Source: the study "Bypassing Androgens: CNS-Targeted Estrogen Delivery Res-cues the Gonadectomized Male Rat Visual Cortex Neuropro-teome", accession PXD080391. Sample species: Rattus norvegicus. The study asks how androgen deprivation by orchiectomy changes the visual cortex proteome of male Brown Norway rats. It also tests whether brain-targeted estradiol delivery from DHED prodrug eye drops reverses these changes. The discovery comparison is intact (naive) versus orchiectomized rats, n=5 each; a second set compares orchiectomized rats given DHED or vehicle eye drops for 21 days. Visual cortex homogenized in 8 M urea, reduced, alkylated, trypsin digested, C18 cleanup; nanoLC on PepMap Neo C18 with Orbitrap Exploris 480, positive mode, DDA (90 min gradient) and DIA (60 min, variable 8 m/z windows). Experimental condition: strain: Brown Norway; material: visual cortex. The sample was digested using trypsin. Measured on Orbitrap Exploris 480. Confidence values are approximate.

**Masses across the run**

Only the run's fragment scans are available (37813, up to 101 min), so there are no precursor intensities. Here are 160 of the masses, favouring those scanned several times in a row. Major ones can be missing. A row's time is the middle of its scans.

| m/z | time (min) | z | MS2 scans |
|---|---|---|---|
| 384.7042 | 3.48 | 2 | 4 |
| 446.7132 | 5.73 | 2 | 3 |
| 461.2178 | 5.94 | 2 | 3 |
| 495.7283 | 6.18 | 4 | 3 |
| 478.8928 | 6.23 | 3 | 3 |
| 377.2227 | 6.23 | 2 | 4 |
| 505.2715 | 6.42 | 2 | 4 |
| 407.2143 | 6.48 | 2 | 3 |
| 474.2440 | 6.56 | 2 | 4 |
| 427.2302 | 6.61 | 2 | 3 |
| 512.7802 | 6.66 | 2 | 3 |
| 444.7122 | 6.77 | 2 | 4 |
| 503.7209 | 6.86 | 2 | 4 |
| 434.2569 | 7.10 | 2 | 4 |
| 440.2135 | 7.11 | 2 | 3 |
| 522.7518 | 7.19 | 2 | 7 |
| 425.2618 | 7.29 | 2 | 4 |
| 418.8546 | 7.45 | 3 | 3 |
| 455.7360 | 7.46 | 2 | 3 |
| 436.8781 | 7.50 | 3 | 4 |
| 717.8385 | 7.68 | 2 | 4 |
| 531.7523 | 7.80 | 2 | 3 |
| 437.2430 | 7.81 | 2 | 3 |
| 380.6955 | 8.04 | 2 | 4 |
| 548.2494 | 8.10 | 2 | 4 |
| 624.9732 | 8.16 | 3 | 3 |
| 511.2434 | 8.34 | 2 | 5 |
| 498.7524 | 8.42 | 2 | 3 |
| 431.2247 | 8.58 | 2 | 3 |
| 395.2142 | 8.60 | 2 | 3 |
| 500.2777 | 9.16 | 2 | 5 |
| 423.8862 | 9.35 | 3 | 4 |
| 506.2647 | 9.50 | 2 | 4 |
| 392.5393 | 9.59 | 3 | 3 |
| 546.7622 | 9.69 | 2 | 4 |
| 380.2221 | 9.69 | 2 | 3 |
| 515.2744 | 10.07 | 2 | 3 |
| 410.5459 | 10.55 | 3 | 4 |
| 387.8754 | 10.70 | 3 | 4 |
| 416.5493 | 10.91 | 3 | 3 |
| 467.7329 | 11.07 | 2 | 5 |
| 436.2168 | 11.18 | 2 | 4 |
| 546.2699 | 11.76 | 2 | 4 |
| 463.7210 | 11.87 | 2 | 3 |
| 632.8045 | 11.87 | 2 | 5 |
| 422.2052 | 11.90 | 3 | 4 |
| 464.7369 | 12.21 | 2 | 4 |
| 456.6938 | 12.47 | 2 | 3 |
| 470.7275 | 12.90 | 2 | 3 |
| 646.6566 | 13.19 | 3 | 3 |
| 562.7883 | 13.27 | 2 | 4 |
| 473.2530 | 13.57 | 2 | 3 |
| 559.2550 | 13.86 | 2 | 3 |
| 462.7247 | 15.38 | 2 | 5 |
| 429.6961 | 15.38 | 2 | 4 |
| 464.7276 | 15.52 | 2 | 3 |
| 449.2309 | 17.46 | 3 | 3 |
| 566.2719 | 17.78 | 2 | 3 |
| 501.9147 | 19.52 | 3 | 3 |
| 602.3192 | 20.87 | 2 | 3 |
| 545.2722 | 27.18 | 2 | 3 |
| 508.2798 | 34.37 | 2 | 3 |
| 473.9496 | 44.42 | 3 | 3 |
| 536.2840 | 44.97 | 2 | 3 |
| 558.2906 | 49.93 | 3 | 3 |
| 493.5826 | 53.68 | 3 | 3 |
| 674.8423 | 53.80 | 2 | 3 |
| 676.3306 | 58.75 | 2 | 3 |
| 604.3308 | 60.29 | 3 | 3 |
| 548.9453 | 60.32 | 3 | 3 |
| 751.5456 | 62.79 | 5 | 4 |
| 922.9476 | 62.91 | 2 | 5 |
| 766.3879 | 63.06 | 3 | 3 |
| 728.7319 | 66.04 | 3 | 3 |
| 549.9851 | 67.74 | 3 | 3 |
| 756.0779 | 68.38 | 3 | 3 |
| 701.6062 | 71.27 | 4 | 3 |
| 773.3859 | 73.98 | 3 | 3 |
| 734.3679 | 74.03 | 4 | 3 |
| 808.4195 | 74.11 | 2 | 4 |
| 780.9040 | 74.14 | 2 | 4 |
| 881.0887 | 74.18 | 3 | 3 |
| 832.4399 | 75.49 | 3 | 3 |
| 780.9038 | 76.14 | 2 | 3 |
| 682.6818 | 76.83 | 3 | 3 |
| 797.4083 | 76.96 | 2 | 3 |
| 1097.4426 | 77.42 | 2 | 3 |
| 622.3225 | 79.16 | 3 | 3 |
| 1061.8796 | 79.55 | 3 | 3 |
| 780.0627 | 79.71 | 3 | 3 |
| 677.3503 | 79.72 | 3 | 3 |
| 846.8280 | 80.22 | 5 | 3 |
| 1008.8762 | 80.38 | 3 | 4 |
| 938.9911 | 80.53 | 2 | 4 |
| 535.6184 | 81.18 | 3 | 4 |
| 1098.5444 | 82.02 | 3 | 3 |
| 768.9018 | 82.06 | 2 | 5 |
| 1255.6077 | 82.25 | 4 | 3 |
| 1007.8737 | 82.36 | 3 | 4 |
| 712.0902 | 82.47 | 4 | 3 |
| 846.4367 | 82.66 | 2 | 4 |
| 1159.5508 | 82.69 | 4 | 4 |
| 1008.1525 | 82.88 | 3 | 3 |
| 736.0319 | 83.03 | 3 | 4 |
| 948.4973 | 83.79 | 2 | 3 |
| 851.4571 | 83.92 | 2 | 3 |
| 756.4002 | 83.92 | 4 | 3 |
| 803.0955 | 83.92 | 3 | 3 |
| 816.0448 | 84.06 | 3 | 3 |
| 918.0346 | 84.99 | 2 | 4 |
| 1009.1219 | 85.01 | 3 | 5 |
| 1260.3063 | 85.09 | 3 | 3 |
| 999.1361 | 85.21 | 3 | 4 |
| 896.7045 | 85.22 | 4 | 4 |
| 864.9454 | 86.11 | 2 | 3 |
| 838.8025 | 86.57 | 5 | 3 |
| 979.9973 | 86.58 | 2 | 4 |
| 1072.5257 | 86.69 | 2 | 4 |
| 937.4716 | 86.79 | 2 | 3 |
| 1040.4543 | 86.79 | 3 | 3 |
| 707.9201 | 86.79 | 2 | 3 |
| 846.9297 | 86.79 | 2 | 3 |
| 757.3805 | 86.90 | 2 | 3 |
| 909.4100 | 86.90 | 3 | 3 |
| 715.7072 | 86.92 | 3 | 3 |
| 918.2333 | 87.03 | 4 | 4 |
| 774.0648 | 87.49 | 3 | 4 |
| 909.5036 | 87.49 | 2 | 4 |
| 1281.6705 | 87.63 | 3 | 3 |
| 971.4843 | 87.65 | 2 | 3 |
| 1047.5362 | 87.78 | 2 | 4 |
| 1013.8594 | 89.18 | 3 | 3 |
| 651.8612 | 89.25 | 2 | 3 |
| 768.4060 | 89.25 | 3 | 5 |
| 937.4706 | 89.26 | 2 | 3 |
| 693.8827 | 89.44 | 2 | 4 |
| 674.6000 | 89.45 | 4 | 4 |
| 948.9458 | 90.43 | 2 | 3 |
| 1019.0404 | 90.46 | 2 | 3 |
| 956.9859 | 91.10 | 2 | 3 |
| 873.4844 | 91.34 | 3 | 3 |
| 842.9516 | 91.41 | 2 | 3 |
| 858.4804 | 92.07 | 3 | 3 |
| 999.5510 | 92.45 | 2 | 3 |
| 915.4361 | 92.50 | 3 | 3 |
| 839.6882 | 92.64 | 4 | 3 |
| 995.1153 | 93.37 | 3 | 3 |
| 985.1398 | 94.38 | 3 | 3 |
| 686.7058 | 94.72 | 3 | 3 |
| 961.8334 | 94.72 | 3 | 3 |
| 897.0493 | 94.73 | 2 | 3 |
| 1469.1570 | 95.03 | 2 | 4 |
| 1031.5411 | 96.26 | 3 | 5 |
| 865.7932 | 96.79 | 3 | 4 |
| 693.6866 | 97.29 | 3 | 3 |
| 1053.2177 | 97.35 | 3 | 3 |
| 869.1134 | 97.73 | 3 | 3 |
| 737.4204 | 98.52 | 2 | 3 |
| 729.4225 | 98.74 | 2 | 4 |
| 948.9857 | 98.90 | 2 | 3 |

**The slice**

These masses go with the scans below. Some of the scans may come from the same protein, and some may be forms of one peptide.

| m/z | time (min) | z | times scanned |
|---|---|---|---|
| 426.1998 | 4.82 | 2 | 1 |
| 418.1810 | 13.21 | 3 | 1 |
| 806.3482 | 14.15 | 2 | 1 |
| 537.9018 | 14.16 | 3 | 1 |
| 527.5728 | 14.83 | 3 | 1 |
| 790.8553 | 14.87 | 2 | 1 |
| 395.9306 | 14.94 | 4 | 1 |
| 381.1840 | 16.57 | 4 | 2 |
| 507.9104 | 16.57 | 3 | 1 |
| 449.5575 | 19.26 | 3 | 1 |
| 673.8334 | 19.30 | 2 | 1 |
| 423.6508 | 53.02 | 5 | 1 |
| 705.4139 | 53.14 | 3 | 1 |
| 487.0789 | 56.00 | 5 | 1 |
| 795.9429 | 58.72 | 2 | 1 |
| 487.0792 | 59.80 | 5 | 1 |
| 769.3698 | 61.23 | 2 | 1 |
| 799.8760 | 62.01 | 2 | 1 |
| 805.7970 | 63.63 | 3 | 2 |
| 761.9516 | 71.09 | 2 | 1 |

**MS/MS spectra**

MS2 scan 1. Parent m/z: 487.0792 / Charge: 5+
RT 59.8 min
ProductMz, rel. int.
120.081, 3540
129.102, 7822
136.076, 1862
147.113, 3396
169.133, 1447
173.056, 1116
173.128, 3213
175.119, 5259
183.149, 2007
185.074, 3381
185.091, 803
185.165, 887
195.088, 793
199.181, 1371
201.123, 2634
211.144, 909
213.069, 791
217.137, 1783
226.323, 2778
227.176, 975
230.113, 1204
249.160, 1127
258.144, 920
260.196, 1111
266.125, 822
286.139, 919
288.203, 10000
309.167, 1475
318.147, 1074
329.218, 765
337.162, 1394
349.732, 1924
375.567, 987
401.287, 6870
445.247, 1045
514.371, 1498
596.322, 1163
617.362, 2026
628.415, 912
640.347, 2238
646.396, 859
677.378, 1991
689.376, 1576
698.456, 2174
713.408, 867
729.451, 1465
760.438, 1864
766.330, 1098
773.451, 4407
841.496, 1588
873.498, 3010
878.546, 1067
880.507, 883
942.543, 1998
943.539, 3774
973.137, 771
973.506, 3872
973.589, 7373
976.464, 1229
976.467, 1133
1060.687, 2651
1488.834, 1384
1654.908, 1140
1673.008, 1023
Ions assigned:
- y1 +R, 175.119
- y2 +L, 288.203
- y3 +L, 401.287
- y4 +L, 514.371
- y5 +N, 628.415
- y8 +PSM, 943.539
- y12 2+, 640.347
- b3 +M[Oxidation]GL, 318.147
- b7, 713.408
- b8 +K, 841.496
- b9 +T, 942.543
- b15, 1488.834
- y11-NH3 2+, 596.322
- b9-CH4SO, 878.546
- b17-H2O, 1654.908
- internal-AGH, 266.125
- internal-AAGH, 337.162
Call: M[Oxidation]GLKGPLKTPIAAGHPSMNLLLR (confidence 99%)

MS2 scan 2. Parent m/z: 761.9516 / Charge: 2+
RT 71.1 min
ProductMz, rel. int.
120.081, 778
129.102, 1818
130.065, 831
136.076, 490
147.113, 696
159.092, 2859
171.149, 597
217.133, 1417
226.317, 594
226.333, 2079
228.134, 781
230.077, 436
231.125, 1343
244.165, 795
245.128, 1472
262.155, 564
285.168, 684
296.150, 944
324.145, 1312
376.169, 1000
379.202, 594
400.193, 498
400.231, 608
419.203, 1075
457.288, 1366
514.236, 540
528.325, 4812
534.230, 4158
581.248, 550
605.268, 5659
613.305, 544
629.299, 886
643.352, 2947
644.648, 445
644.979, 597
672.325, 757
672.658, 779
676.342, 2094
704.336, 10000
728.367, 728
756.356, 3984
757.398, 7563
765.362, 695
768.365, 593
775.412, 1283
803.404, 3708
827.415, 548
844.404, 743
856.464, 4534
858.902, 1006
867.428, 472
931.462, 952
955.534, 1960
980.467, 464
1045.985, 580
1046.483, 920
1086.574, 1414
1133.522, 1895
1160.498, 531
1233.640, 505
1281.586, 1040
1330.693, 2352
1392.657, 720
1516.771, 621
Ions assigned:
- y1 +K, 147.113
- y1-H2O, 129.102
Call: AGLRPADVILAIGEK (confidence 60%)

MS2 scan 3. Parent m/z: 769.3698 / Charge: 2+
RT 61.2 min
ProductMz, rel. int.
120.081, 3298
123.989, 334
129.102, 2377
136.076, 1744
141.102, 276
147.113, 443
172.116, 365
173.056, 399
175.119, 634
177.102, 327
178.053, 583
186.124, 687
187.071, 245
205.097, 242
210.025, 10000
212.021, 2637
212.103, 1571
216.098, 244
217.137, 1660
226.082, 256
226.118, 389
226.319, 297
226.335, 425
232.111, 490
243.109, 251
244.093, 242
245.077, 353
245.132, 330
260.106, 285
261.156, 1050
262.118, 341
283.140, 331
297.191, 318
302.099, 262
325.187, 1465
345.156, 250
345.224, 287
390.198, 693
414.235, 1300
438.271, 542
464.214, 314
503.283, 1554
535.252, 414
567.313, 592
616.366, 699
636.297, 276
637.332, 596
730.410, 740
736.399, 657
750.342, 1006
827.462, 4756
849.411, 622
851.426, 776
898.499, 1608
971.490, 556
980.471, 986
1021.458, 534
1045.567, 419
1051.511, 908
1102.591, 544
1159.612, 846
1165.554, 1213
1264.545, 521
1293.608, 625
Ions assigned:
- y1 +R, 175.119
- y3 +AV, 345.224
- y5 +YE, 637.332
- y6 +V, 736.399
- y7 +D, 851.426
- y8 +E, 980.471
- y9 +A, 1051.511
- y10 +N, 1165.554
- y11 +Q, 1293.608
- b2 +MI, 245.132
- b11, 1264.545
- a2, 217.137
- immonium Y, 136.076
Call: MIQNAEDVYEAVR (confidence 99%)

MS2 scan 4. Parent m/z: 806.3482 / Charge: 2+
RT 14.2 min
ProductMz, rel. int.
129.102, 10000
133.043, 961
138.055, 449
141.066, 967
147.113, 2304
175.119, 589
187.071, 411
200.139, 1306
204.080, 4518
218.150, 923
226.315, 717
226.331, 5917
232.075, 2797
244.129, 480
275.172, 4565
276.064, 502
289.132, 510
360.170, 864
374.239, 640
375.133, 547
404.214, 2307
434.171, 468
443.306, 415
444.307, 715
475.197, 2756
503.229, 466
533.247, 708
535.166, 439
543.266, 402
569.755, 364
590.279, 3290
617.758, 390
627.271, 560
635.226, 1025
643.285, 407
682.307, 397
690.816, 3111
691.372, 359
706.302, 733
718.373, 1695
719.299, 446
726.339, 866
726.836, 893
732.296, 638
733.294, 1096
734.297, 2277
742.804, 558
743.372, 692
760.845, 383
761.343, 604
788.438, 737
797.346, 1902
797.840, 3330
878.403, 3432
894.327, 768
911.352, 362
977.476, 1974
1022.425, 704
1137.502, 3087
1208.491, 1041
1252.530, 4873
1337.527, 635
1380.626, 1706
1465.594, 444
Ions assigned:
- y1 +K, 147.113
- y2 +A, 218.150
- y3 +G, 275.172
- y4 +E, 404.214
- y6 +GE, 590.279
- y7 +K, 718.373
- y8 +C[Carbamidomethyl], 878.403
- y9 +V, 977.476
- y10 +C[Carbamidomethyl], 1137.502
- y11 +D, 1252.530
- y12 +K, 1380.626
- y12 2+, 690.816
- y13 2+ +A, 726.339
- b2 +C[Carbamidomethyl]A, 232.075
- b3 +K, 360.170
- b4 +D, 475.197
- b5 +C[Carbamidomethyl], 635.226
- b6 +V, 734.297
- b7 +C[Carbamidomethyl], 894.327
- b8 +K, 1022.425
- b10 +GE, 1208.491
- b11 +E, 1337.527
- b13 +GA, 1465.594
- b13 2+, 733.294
- y1-H2O, 129.102
- y2-H2O, 200.139
- y11-H2O 2+, 617.758
- y12-NH3 2+, 682.307
- a1, 133.043
- a2, 204.080
- a6, 706.302
- precursor-H2O 2+, 797.346
- precursor-NH3 2+, 797.840
- internal-GE, 187.071
- internal-KD, 244.129
- internal-DC[Carbamidomethyl], 276.064
- internal-C[Carbamidomethyl]K, 289.132
- internal-DC[Carbamidomethyl]V, 375.133
- internal-KDC[Carbamidomethyl]V, 503.229
- internal-DC[Carbamidomethyl]VC[Carbamidomethyl], 535.166
- y13 2+ 13C, 726.836
Call: C[Carbamidomethyl]AKDC[Carbamidomethyl]VC[Carbamidomethyl]KGEEGAK (confidence 99%)

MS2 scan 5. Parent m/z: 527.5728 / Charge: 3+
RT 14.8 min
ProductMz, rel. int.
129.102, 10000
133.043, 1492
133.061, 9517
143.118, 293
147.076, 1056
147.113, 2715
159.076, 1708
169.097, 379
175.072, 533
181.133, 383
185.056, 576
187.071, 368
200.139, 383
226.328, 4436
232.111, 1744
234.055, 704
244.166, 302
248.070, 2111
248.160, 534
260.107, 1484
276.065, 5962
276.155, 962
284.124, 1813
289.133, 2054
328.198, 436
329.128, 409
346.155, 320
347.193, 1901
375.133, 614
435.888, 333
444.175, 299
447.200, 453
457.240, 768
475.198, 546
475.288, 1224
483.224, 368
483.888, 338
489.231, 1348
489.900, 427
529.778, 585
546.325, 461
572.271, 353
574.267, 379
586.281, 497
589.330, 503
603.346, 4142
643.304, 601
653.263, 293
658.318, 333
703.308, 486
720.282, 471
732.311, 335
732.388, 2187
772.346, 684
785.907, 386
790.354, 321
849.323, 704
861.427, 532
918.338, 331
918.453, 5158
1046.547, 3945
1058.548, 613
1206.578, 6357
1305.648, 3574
Ions assigned:
- y1 +K, 147.113
- y2 +E, 276.155
- y3 +A, 347.193
- y4 +K, 475.288
- y5 +A, 546.325
- y6 +G, 603.346
- y7 +E, 732.388
- y8 +E, 861.427
- y9 +G, 918.453
- y10 +K, 1046.547
- y11 +C[Carbamidomethyl], 1206.578
- y12 +V, 1305.648
- y12 3+, 435.888
- y13 3+ +C[Carbamidomethyl], 489.231
- b2 +DC[Carbamidomethyl], 276.065
- b3 +V, 375.133
- b6 +C[Carbamidomethyl]KG, 720.282
- b7 +E, 849.323
- y1-H2O, 129.102
- a2, 248.070
- internal-GE-CO, 159.076
- internal-GE, 187.071
- internal-AK, 200.139
- internal-C[Carbamidomethyl]V-CO, 232.111
- internal-C[Carbamidomethyl]V, 260.107
- internal-C[Carbamidomethyl]K, 289.133
- internal-GAKA, 328.198
- internal-C[Carbamidomethyl]KG, 346.155
- internal-C[Carbamidomethyl]KGE, 475.198
- immonium C(cam), 133.043
Call: DC[Carbamidomethyl]VC[Carbamidomethyl]KGEEGAKAEK (confidence 99%)

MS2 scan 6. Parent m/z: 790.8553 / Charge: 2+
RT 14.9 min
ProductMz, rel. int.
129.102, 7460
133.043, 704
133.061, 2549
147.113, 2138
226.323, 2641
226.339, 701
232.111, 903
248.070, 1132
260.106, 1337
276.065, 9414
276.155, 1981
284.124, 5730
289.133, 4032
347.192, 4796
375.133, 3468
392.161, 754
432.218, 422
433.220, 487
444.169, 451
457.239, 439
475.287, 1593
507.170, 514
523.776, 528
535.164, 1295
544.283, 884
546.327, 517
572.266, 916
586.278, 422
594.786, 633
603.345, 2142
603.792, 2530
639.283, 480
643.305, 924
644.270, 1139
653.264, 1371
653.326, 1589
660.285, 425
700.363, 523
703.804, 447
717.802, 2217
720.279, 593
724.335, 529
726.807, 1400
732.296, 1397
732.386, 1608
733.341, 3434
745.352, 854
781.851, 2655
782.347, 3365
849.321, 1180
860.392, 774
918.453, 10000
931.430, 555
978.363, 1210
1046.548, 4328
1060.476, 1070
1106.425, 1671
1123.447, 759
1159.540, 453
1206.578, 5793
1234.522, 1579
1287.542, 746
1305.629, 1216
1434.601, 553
The same neutral mass as scan 5, at another charge and at about the same time. The peaks in common include that scan's y3, y4, y5, y6, y7, y9, y10 and y11.
Ions assigned:
- y1 +K, 147.113
- y2 +E, 276.155
- y3 +A, 347.192
- y4 +K, 475.287
- y5 +A, 546.327
- y6 +G, 603.345
- y7 +E, 732.386
- y9 +GE, 918.453
- y10 +K, 1046.548
- y10 2+, 523.776
- y11 +C[Carbamidomethyl], 1206.578
- y11 2+, 603.792
- y12 2+ +V, 653.326
- y13 2+ +C[Carbamidomethyl], 733.341
- b2 +DC[Carbamidomethyl], 276.065
- b3 +V, 375.133
- b4 +C[Carbamidomethyl], 535.164
- b6 +KG, 720.279
- b7 +E, 849.321
- b8 +E, 978.363
- b10 +GA, 1106.425
- b11 +K, 1234.522
- b13 +AE, 1434.601
- b13 2+, 717.802
- y1-H2O, 129.102
- y11-H2O 2+, 594.786
- y13-H2O 2+, 724.335
- b12-H2O, 1287.542
- b12-H2O 2+, 644.270
- a2, 248.070
- a4, 507.170
- precursor-H2O 2+, 781.851
- precursor-NH3 2+, 782.347
- internal-C[Carbamidomethyl]V-CO, 232.111
- internal-C[Carbamidomethyl]V, 260.106
- internal-C[Carbamidomethyl]K, 289.133
- immonium C(cam), 133.043
Call: DC[Carbamidomethyl]VC[Carbamidomethyl]KGEEGAKAEK (confidence 99%)

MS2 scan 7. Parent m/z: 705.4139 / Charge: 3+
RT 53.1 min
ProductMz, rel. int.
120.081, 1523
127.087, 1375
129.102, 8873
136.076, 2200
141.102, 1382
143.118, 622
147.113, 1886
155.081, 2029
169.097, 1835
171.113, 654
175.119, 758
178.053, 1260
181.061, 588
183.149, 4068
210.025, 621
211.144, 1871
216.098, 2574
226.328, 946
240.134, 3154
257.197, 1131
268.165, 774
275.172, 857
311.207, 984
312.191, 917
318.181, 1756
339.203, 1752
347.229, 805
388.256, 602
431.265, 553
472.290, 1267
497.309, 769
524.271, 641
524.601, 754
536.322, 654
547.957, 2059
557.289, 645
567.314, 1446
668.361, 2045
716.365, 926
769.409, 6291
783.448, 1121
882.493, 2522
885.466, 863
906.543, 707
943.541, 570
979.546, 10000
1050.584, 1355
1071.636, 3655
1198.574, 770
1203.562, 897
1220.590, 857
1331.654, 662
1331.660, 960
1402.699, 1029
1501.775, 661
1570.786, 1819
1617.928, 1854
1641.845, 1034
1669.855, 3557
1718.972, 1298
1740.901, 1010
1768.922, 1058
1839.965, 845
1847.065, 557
Ions assigned:
- y1 +K, 147.113
- y9, 1071.636
- y9 2+, 536.322
- y15, 1617.928
- y16 +T, 1718.972
- y17 +K, 1847.065
- b2 +GP, 155.081
- b3 +L, 268.165
- b5 +KT, 497.309
- b10, 906.543
- y1-H2O, 129.102
- a2, 127.087
Call: GPLKTPIAAGHPSMNLLLRK (confidence 90%)

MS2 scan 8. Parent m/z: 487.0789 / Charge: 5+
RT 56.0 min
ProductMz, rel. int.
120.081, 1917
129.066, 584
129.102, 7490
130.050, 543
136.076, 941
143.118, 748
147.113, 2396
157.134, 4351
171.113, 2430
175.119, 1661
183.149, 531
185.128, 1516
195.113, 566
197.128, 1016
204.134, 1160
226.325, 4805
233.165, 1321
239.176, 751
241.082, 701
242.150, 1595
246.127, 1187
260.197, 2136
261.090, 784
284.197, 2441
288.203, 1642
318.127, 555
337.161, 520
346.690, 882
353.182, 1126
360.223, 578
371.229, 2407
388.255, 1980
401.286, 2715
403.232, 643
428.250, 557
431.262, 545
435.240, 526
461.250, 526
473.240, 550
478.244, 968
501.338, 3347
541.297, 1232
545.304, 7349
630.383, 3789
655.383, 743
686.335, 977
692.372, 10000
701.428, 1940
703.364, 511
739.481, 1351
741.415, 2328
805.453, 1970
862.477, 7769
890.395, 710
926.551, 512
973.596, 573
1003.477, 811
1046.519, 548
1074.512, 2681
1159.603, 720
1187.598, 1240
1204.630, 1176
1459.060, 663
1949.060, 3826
Same precursor as scan 1, but 4 min earlier. A modification may sit on another residue here, which would move the fragments between the two sites. The peaks in common include that scan's y1, y2 and y3.
Ions assigned:
- y1 +R, 175.119
- y2 +L, 288.203
- y3 +L, 401.286
- y7, 862.477
- b9, 926.551
Call: MGLKGPLKTPIAAGHPSM[Oxidation]NLLLR (confidence 60%)

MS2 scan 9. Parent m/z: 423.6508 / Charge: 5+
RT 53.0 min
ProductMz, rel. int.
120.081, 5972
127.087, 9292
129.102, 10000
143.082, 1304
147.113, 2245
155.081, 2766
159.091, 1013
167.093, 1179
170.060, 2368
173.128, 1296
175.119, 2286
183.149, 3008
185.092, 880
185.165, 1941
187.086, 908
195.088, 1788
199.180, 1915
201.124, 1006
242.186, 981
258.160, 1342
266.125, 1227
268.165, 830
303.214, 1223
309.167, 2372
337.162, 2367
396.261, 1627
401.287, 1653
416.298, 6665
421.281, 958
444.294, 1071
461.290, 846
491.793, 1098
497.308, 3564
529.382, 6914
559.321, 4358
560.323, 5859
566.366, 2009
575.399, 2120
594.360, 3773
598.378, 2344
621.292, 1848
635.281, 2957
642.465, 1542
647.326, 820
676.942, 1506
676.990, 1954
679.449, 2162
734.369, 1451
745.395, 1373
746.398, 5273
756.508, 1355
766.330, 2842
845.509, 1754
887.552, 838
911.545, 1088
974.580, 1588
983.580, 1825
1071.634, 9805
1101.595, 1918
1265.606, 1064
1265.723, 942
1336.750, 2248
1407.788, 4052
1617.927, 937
The same neutral mass as scan 7, in a different charge state and at about the same time. Recurring here: that scan's b2, b3, b5, y1, y9 and y15.
Ions assigned:
- y1 +K, 147.113
- y2 +R, 303.214
- y3 +L, 416.298
- y4 +L, 529.382
- y5 +L, 642.465
- y6 +N, 756.508
- y7 +M, 887.552
- y8 +S, 974.580
- y9 +P, 1071.634
- y11 +GH, 1265.723
- y12 +A, 1336.750
- y13 +A, 1407.788
- y15 +PI, 1617.927
- b2 +GP, 155.081
- b3 +L, 268.165
- b4 +K, 396.261
- b5 +T, 497.308
- b6 +P, 594.360
- y1-H2O, 129.102
- a2, 127.087
- a6, 566.366
- internal-AGH, 266.125
- internal-AAGH, 337.162
Call: GPLKTPIAAGHPSMNLLLRK (confidence 99%)

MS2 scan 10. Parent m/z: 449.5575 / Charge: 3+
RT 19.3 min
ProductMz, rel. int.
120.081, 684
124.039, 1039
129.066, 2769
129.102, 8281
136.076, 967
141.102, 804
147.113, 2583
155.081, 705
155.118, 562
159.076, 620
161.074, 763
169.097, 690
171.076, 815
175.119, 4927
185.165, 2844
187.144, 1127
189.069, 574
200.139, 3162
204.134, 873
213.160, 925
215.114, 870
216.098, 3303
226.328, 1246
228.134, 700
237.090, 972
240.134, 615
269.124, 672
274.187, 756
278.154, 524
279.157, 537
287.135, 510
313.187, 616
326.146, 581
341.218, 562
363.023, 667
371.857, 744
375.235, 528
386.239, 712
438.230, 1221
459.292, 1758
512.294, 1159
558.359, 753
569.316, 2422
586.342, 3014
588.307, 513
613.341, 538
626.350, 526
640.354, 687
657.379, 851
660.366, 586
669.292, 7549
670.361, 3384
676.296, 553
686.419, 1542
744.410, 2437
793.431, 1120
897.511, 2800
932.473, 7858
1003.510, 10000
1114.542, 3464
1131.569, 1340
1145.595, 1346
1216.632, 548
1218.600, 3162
Ions assigned:
- y1 +R, 175.119
- y5, 586.342
- y6 +A, 657.379
- y7 +S, 744.410
- y8 2+ +M, 438.230
- y9 +G, 932.473
- y10 +A, 1003.510
- y11 +Q, 1131.569
- y12 +S, 1218.600
- b2 +GA, 129.066
- b3 +S, 216.098
- y5-NH3, 569.316
- y6-NH3, 640.354
- y11-NH3, 1114.542
- b4-H2O, 326.146
- internal-AP-CO, 141.102
- internal-PG, 155.081
- internal-AS, 159.076
- internal-GM-CO, 161.074
- internal-AP, 169.097
- internal-GM, 189.069
- internal-ASQ-H2O, 269.124
- internal-ASQ, 287.135
Call: GASQAGMSAPGTRR (confidence 99%)
Another precursor seems to contribute: VIQVPSKK, 2+, precursor 449.79. Ions: y1 147.113, b2 213.160, b3 341.218, y4 459.292, y5 558.359, y6 686.419

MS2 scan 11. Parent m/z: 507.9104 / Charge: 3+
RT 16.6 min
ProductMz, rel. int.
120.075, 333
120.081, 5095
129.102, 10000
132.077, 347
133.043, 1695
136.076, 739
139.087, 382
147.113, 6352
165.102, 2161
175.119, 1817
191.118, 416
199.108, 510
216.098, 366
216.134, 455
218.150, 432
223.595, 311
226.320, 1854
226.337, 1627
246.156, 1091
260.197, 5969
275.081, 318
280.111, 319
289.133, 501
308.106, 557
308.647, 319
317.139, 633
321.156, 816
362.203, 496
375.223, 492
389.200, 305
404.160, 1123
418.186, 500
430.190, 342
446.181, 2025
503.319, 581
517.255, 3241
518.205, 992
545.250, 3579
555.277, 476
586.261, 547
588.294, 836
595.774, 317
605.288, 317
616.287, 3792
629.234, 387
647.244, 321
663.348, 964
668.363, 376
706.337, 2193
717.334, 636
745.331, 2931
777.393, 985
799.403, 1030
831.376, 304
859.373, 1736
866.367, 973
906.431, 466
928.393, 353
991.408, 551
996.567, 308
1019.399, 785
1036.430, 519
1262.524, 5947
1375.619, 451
Ions assigned:
- y1 +K, 147.113
- y2 +I, 260.197
- y3 +D, 375.223
- y4 +K, 503.319
- y5 +C[Carbamidomethyl], 663.348
- y6 +N, 777.393
- y6 2+, 389.200
- y7 +E, 906.431
- b2 +C[Carbamidomethyl]R, 317.139
- b3 +E, 446.181
- b3 2+, 223.595
- b4 +V, 545.250
- b5 +A, 616.287
- b5 2+, 308.647
- b6 +E, 745.331
- b7 +N, 859.373
- b7 2+, 430.190
- b8 +C[Carbamidomethyl], 1019.399
- b10 +KD, 1262.524
- b11 +I, 1375.619
- y1-H2O, 129.102
- a1, 133.043
- a3, 418.186
- a4, 517.255
- a5, 588.294
- a6, 717.334
- a7, 831.376
- a8, 991.408
- internal-NC[Carbamidomethyl], 275.081
- internal-C[Carbamidomethyl]K, 289.133
- internal-C[Carbamidomethyl]KD, 404.160
- internal-NC[Carbamidomethyl]KD, 518.205
Call: C[Carbamidomethyl]REVAENC[Carbamidomethyl]KDIK (confidence 99%)
Another precursor seems to contribute: FC[Carbamidomethyl]TNESQK, 2+, precursor 507.22. Ions: b2 308.106, y3 362.203, y5 605.288, y6 706.337, y7 866.367

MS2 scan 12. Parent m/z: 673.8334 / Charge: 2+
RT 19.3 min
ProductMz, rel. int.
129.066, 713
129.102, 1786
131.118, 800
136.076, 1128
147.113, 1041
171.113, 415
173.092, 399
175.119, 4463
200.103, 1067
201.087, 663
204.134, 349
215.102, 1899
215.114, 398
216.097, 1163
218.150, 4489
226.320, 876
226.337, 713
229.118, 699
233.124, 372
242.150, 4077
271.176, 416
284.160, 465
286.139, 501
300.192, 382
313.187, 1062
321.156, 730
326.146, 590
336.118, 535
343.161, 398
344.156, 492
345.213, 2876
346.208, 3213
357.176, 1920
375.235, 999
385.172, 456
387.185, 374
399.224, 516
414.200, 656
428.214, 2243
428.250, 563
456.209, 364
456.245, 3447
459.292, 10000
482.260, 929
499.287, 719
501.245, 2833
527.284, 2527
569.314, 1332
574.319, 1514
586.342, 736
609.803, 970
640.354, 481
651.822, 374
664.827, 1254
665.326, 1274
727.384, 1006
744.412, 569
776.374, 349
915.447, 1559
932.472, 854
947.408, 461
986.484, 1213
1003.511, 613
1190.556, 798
Same neutral mass as scan 10, at another charge and at about the same time. The peaks in common include that scan's b2, b3, y1, y5, y7, y9 and y10.
Ions assigned:
- y1 +R, 175.119
- y5, 586.342
- y7 +SA, 744.412
- y9 +GM, 932.472
- y10 +A, 1003.511
- y12 2+ +SQ, 609.803
- b2 +GA, 129.066
- b3 +S, 216.097
- b4 +Q, 344.156
- y5-NH3, 569.314
- y6-NH3, 640.354
- y7-NH3, 727.384
- y9-NH3, 915.447
- y10-NH3, 986.484
- b4-H2O, 326.146
- precursor-H2O 2+, 664.827
- precursor-H2O 2+ 13C, 665.326
Call: GASQAGMSAPGTRR (confidence 99%)

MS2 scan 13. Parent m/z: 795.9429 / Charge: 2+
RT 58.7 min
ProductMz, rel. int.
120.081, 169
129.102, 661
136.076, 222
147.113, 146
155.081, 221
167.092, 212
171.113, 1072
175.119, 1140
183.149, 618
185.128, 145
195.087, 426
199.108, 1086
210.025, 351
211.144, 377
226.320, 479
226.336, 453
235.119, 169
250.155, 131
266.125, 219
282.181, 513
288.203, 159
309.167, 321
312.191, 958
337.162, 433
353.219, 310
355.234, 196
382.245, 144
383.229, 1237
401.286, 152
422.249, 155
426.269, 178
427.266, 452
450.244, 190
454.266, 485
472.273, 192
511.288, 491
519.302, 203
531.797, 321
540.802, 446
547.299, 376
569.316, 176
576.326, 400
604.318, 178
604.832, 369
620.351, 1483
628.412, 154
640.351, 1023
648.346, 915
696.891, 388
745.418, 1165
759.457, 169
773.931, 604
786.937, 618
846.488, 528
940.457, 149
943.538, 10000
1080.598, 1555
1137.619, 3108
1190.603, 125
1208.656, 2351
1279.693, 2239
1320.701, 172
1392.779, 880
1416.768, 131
Against scan 1, this peptide measures about 840.49 Da lighter. Shared peaks include scan 1's y1, y2, y3, y5, y8 and y12 2+. Moved by the same mass: scan 1's b15 to 648.346 (b7 here).
Ions assigned:
- y1 +R, 175.119
- y2 +L, 288.203
- y3 +L, 401.286
- y5 +NL, 628.412
- y6 +M, 759.457
- y7 +S, 846.488
- y8 +P, 943.538
- y8 2+, 472.273
- y9 +H, 1080.598
- y9 2+, 540.802
- y10 +G, 1137.619
- y10 2+, 569.316
- y11 +A, 1208.656
- y11 2+, 604.832
- y12 +A, 1279.693
- y12 2+, 640.351
- y13 +I, 1392.779
- y13 2+, 696.891
- y14 2+ +P, 745.418
- b2 +TP, 199.108
- b3 +I, 312.191
- b4 +A, 383.229
- b5 +A, 454.266
- b6 +G, 511.288
- b7 +H, 648.346
- b12, 1190.603
- b14 +LL, 1416.768
- y9-H2O 2+, 531.797
- a2, 171.113
- a4, 355.234
- a5, 426.269
- a7, 620.351
- precursor-H2O 2+, 786.937
- internal-GH-CO, 167.092
- internal-PI-CO, 183.149
- internal-IA, 185.128
- internal-GH, 195.087
- internal-PI, 211.144
- internal-HP, 235.119
- internal-AGH, 266.125
- internal-PIA, 282.181
- internal-AAGH, 337.162
- internal-PIAA, 353.219
- internal-PIAAGH, 547.299
Call: TPIAAGHPSMNLLLR (confidence 99%)

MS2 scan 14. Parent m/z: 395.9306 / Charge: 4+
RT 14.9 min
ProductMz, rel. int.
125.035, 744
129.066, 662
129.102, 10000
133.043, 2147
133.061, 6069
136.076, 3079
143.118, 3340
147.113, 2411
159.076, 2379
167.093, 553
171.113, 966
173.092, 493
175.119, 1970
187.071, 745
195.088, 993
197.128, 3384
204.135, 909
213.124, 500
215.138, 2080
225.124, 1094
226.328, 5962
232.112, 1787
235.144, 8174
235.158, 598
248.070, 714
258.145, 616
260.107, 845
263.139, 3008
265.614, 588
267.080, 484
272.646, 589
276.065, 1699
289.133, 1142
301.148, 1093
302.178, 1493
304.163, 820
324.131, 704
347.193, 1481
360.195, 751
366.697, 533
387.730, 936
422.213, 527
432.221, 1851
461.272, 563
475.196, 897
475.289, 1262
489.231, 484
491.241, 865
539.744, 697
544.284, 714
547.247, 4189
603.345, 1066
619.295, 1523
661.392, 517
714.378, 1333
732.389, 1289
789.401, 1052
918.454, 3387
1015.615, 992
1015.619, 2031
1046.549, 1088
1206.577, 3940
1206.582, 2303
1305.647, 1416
Same neutral mass as scan 6, at another charge and at about the same time. Shared peaks include that scan's y1, y3, y4, y6, y7, y9, y10 and y11.
Ions assigned:
- y1 +K, 147.113
- y3 +AE, 347.193
- y4 +K, 475.289
- y6 +GA, 603.345
- y6 2+, 302.178
- y7 +E, 732.389
- y7 2+, 366.697
- y9 +GE, 918.454
- y10 +K, 1046.549
- y11 +C[Carbamidomethyl], 1206.577
- y12 +V, 1305.647
- y13 3+ +C[Carbamidomethyl], 489.231
- b2 +DC[Carbamidomethyl], 276.065
- y1-H2O, 129.102
- y2-H2O, 258.145
- y7-H2O, 714.378
- y8-H2O 2+, 422.213
- a2, 248.070
- internal-C[Carbamidomethyl]KGE, 475.196
- immonium C(cam), 133.043
Call: DC[Carbamidomethyl]VC[Carbamidomethyl]KGEEGAKAEK (confidence 99%)

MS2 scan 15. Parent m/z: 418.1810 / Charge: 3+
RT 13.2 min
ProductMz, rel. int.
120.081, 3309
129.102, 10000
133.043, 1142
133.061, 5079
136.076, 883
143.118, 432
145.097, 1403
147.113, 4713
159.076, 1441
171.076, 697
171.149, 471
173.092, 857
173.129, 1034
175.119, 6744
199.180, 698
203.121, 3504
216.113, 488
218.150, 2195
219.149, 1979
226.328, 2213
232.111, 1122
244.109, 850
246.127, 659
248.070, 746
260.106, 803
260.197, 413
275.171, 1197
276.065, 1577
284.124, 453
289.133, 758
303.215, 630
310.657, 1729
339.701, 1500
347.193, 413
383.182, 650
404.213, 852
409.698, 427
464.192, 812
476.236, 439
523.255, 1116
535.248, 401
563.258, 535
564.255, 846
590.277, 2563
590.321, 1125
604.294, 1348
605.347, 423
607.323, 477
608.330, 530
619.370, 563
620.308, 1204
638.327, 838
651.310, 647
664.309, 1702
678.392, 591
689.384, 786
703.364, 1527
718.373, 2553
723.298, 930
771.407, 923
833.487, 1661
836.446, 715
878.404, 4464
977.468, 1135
Compared with scan 14, the neutral mass is about 328.17 Da lighter. Recurring here: that scan's b2 and y1. Shifted by that mass: scan 14's y6 to 275.171 (y3 here), y7 to 404.213 (y4 here), y9 to 590.277 (y6 here), y10 to 718.373 (y7 here), y11 to 878.404 (y8 here).
Ions assigned:
- y1 +K, 147.113
- y2 +A, 218.150
- y3 +G, 275.171
- y4 +E, 404.213
- y6 +GE, 590.277
- y7 +K, 718.373
- y8 +C[Carbamidomethyl], 878.404
- y9 +V, 977.468
- b2 +DC[Carbamidomethyl], 276.065
- y1-H2O, 129.102
- a2, 248.070
- immonium C(cam), 133.043
Call: DC[Carbamidomethyl]VC[Carbamidomethyl]KGEEGAK (confidence 99%)

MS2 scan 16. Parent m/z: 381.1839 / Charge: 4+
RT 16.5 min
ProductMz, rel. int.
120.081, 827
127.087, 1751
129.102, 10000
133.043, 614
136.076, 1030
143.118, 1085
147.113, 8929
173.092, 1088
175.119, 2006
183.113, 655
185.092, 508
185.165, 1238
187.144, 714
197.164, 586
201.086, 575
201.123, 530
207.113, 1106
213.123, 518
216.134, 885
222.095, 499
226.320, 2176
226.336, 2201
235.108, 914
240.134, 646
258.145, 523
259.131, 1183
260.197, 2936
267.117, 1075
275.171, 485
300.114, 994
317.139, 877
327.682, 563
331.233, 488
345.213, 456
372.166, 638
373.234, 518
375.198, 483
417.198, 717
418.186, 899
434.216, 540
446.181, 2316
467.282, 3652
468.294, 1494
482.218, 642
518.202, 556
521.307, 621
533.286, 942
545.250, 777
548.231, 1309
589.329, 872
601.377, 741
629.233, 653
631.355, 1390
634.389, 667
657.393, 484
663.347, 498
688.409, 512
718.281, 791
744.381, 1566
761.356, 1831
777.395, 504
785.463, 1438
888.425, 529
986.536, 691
Same neutral mass as scan 11, at another charge and at about the same time. Recurring here: that scan's b2, b3, b4, y1, y2, y5 and y6.
Ions assigned:
- y1 +K, 147.113
- y2 +I, 260.197
- y5 +C[Carbamidomethyl]KD, 663.347
- y6 +N, 777.395
- b2 +C[Carbamidomethyl]R, 317.139
- b3 +E, 446.181
- b4 +V, 545.250
- y1-H2O, 129.102
- y7-H2O, 888.425
- b2-NH3, 300.114
- a1, 133.043
- a3, 418.186
- precursor 2+, 761.356
- internal-NC[Carbamidomethyl]KD, 518.202
Call: C[Carbamidomethyl]REVAENC[Carbamidomethyl]KDIK (confidence 99%)

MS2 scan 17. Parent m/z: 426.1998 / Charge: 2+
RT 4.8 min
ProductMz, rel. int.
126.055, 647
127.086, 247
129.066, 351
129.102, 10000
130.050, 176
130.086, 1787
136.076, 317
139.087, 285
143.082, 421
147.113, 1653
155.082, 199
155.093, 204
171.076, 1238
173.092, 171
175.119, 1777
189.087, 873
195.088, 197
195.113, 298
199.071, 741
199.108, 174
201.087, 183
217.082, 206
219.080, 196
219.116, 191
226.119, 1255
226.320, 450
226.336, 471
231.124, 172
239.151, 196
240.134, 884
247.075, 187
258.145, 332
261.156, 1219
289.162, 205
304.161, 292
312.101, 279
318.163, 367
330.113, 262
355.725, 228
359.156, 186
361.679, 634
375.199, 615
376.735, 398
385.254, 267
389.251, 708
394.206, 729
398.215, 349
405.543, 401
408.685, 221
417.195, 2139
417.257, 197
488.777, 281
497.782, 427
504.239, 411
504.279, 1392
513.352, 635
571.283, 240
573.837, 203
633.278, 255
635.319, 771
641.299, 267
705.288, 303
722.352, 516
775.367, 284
Ions assigned:
- y1 +K, 147.113
- y2 +N, 261.156
- y3 +K, 389.251
- y4 +D, 504.279
- y5 +M, 635.319
- y5 2+, 318.163
- y6 +S, 722.352
- y6 2+, 361.679
- b2 +ES, 217.082
- b6, 705.288
- y1-H2O, 129.102
- y1-NH3, 130.086
- b2-H2O, 199.071
- b3-H2O, 330.113
- a2, 189.087
- precursor-H2O 2+, 417.195
Call: ESMDKNK (confidence 99%)

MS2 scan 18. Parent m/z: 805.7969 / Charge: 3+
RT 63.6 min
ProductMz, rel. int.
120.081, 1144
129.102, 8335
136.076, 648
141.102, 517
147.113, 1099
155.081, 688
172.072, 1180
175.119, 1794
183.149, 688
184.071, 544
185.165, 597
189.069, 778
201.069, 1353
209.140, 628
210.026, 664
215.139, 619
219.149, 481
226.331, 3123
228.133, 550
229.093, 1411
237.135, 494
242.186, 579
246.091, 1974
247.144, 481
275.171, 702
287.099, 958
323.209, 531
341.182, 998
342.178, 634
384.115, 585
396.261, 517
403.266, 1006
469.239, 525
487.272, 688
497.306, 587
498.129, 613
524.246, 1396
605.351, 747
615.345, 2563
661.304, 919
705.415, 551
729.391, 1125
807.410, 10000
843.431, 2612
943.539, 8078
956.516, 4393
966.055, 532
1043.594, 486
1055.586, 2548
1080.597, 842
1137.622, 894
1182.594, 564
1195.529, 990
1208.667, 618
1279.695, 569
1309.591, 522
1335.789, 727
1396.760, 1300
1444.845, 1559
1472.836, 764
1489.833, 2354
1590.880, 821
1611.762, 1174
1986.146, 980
Against scan 1, the neutral mass is about 15.99 Da lighter. Recurring here: that scan's y1 and y8. Moved by the same mass: scan 1's b15 to 1472.836.
Ions assigned:
- y1 +R, 175.119
- y8, 943.539
- y9 +H, 1080.597
- y10 +G, 1137.622
- y11 +A, 1208.667
- y12 +A, 1279.695
- y14 +PI, 1489.833
- y15 +T, 1590.880
- y19, 1986.146
- y20 3+ +K, 705.415
- b2 +MG, 189.069
- b5 +LKG, 487.272
- b14, 1335.789
- b15 +H, 1472.836
- b21-H2O 2+, 1055.586
- a15, 1444.845
- internal-LKGP, 396.261
Call: MGLKGPLKTPIAAGHPSMNLLLR (confidence 99%)
Another precursor seems to contribute: MNNGDVDLTNDRYSMVGGNLVINNPDKQK, 4+, precursor 806.13. Ions: y1 147.113, b2 246.091, y2 275.171, y3 403.266, y5 615.345, y6 729.391, y7 843.431, y8 956.516, y13 1396.760

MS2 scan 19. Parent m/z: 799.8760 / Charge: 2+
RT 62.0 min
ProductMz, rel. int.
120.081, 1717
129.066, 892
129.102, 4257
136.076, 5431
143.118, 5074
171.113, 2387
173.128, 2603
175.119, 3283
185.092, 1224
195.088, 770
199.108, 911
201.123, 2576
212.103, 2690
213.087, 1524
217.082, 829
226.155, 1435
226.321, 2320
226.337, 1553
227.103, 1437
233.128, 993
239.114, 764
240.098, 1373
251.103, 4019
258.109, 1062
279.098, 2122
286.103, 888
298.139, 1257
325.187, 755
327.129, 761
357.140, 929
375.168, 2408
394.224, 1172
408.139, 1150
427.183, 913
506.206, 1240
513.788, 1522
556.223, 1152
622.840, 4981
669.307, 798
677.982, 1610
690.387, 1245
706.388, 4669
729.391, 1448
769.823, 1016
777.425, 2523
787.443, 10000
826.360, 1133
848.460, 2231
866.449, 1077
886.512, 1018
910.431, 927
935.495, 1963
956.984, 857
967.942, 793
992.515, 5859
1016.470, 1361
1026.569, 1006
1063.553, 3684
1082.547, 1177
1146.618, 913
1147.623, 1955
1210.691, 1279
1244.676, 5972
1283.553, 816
Ions assigned:
- y1 +R, 175.119
- y6, 706.388
- y7 +A, 777.425
- y8 +A, 848.460
- y9 +S, 935.495
- y10 +G, 992.515
- y11 +A, 1063.553
- b2 +DY, 279.098
- b3 +E, 408.139
- a2, 251.103
- immonium F, 120.081
- immonium Y, 136.076
Call: DYEQAGSAAPSIFSR (confidence 99%)
Another precursor seems to contribute: ISESAPEAEELPPIAHGAPITDR, 3+, precursor 800.74. Ions: b2 201.123, y7 729.391, y8 866.449, y11 1147.623, y12 1244.676

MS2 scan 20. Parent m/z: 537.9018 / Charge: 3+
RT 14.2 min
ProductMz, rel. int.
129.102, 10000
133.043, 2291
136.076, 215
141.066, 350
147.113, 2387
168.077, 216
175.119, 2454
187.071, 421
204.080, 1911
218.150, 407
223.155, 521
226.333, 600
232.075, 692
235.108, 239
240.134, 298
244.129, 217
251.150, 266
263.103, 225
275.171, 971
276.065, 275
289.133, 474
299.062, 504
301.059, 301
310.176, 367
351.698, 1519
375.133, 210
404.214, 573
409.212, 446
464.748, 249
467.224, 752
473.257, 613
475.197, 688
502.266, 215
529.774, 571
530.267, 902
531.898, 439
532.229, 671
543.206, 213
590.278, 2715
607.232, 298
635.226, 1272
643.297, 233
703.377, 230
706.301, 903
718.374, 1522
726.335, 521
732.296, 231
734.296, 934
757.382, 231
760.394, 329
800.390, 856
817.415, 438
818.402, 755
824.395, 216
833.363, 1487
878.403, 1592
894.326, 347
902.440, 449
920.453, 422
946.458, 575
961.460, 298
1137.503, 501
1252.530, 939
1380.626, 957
The same neutral mass as scan 4, in a different charge state and at about the same time. The peaks in common include scan 4's y4, y6, y7, y8, y10, y11, y12 and y13 2+.
Ions assigned:
- y1 +K, 147.113
- y2 +A, 218.150
- y3 +G, 275.171
- y4 +E, 404.214
- y6 +GE, 590.278
- y7 +K, 718.374
- y8 +C[Carbamidomethyl], 878.403
- y10 +C[Carbamidomethyl]V, 1137.503
- y11 +D, 1252.530
- y12 +K, 1380.626
- y13 2+ +A, 726.335
- b2 +C[Carbamidomethyl]A, 232.075
- b4 +KD, 475.197
- b5 +C[Carbamidomethyl], 635.226
- b6 +V, 734.296
- b7 +C[Carbamidomethyl], 894.326
- y1-H2O, 129.102
- a1, 133.043
- a2, 204.080
- a5, 607.232
- a6, 706.301
- precursor-H2O 3+, 531.898
- precursor-NH3 3+, 532.229
- internal-GE, 187.071
- internal-KD, 244.129
- internal-DC[Carbamidomethyl], 276.065
- internal-C[Carbamidomethyl]K, 289.133
- internal-DC[Carbamidomethyl]V, 375.133
Call: C[Carbamidomethyl]AKDC[Carbamidomethyl]VC[Carbamidomethyl]KGEEGAK (confidence 99%)

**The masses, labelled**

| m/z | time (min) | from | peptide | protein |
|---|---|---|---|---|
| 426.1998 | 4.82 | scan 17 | ESMDKNK | Idh3a |
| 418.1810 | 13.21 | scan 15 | DC[Carbamidomethyl]VC[Carbamidomethyl]KGEEGAK | Mt3 |
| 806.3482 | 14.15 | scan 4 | C[Carbamidomethyl]AKDC[Carbamidomethyl]VC[Carbamidomethyl]KGEEGAK | Mt3 |
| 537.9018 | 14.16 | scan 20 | C[Carbamidomethyl]AKDC[Carbamidomethyl]VC[Carbamidomethyl]KGEEGAK | Mt3 |
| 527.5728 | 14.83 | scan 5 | DC[Carbamidomethyl]VC[Carbamidomethyl]KGEEGAKAEK | Mt3 |
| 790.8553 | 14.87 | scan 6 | DC[Carbamidomethyl]VC[Carbamidomethyl]KGEEGAKAEK | Mt3 |
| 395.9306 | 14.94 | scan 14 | DC[Carbamidomethyl]VC[Carbamidomethyl]KGEEGAKAEK | Mt3 |
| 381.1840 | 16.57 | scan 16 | C[Carbamidomethyl]REVAENC[Carbamidomethyl]KDIK | Idh3a |
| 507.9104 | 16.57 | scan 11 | C[Carbamidomethyl]REVAENC[Carbamidomethyl]KDIK | Idh3a |
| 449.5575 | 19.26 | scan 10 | GASQAGMSAPGTRR | Cnn3 |
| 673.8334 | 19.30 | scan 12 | GASQAGMSAPGTRR | Cnn3 |
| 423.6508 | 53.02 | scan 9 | GPLKTPIAAGHPSMNLLLRK | Idh3a |
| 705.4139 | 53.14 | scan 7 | GPLKTPIAAGHPSMNLLLRK | Idh3a |
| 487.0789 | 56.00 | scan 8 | MGLKGPLKTPIAAGHPSM[Oxidation]NLLLR (uncertain) | Idh3a, if the peptide is right |
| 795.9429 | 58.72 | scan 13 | TPIAAGHPSMNLLLR | Idh3a |
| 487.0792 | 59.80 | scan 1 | M[Oxidation]GLKGPLKTPIAAGHPSMNLLLR | Idh3a |
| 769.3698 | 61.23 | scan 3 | MIQNAEDVYEAVR | Htra2 |
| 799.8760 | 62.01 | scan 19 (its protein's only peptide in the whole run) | DYEQAGSAAPSIFSR | Mustn1 (rests on one peptide) |
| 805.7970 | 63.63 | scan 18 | MGLKGPLKTPIAAGHPSMNLLLR | Idh3a |
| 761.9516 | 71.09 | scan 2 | AGLRPADVILAIGEK (uncertain) | Htra2, if the peptide is right |

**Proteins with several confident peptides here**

- Scans 1, 7, 9, 11, 13, 16, 17 and 18: 5 peptides of Isocitrate dehydrogenase [NAD] subunit alpha, mitochondrial (Idh3a, Q99NA5). These scans cover residues 86-116 and 215-226 of its 366 residues. Scan 8 may belong here too.
- Scans 4, 5, 6, 14, 15 and 20: 3 peptides of Metallothionein-3 (Mt3, P37361). These scans cover residues 45-61 of its 66 residues.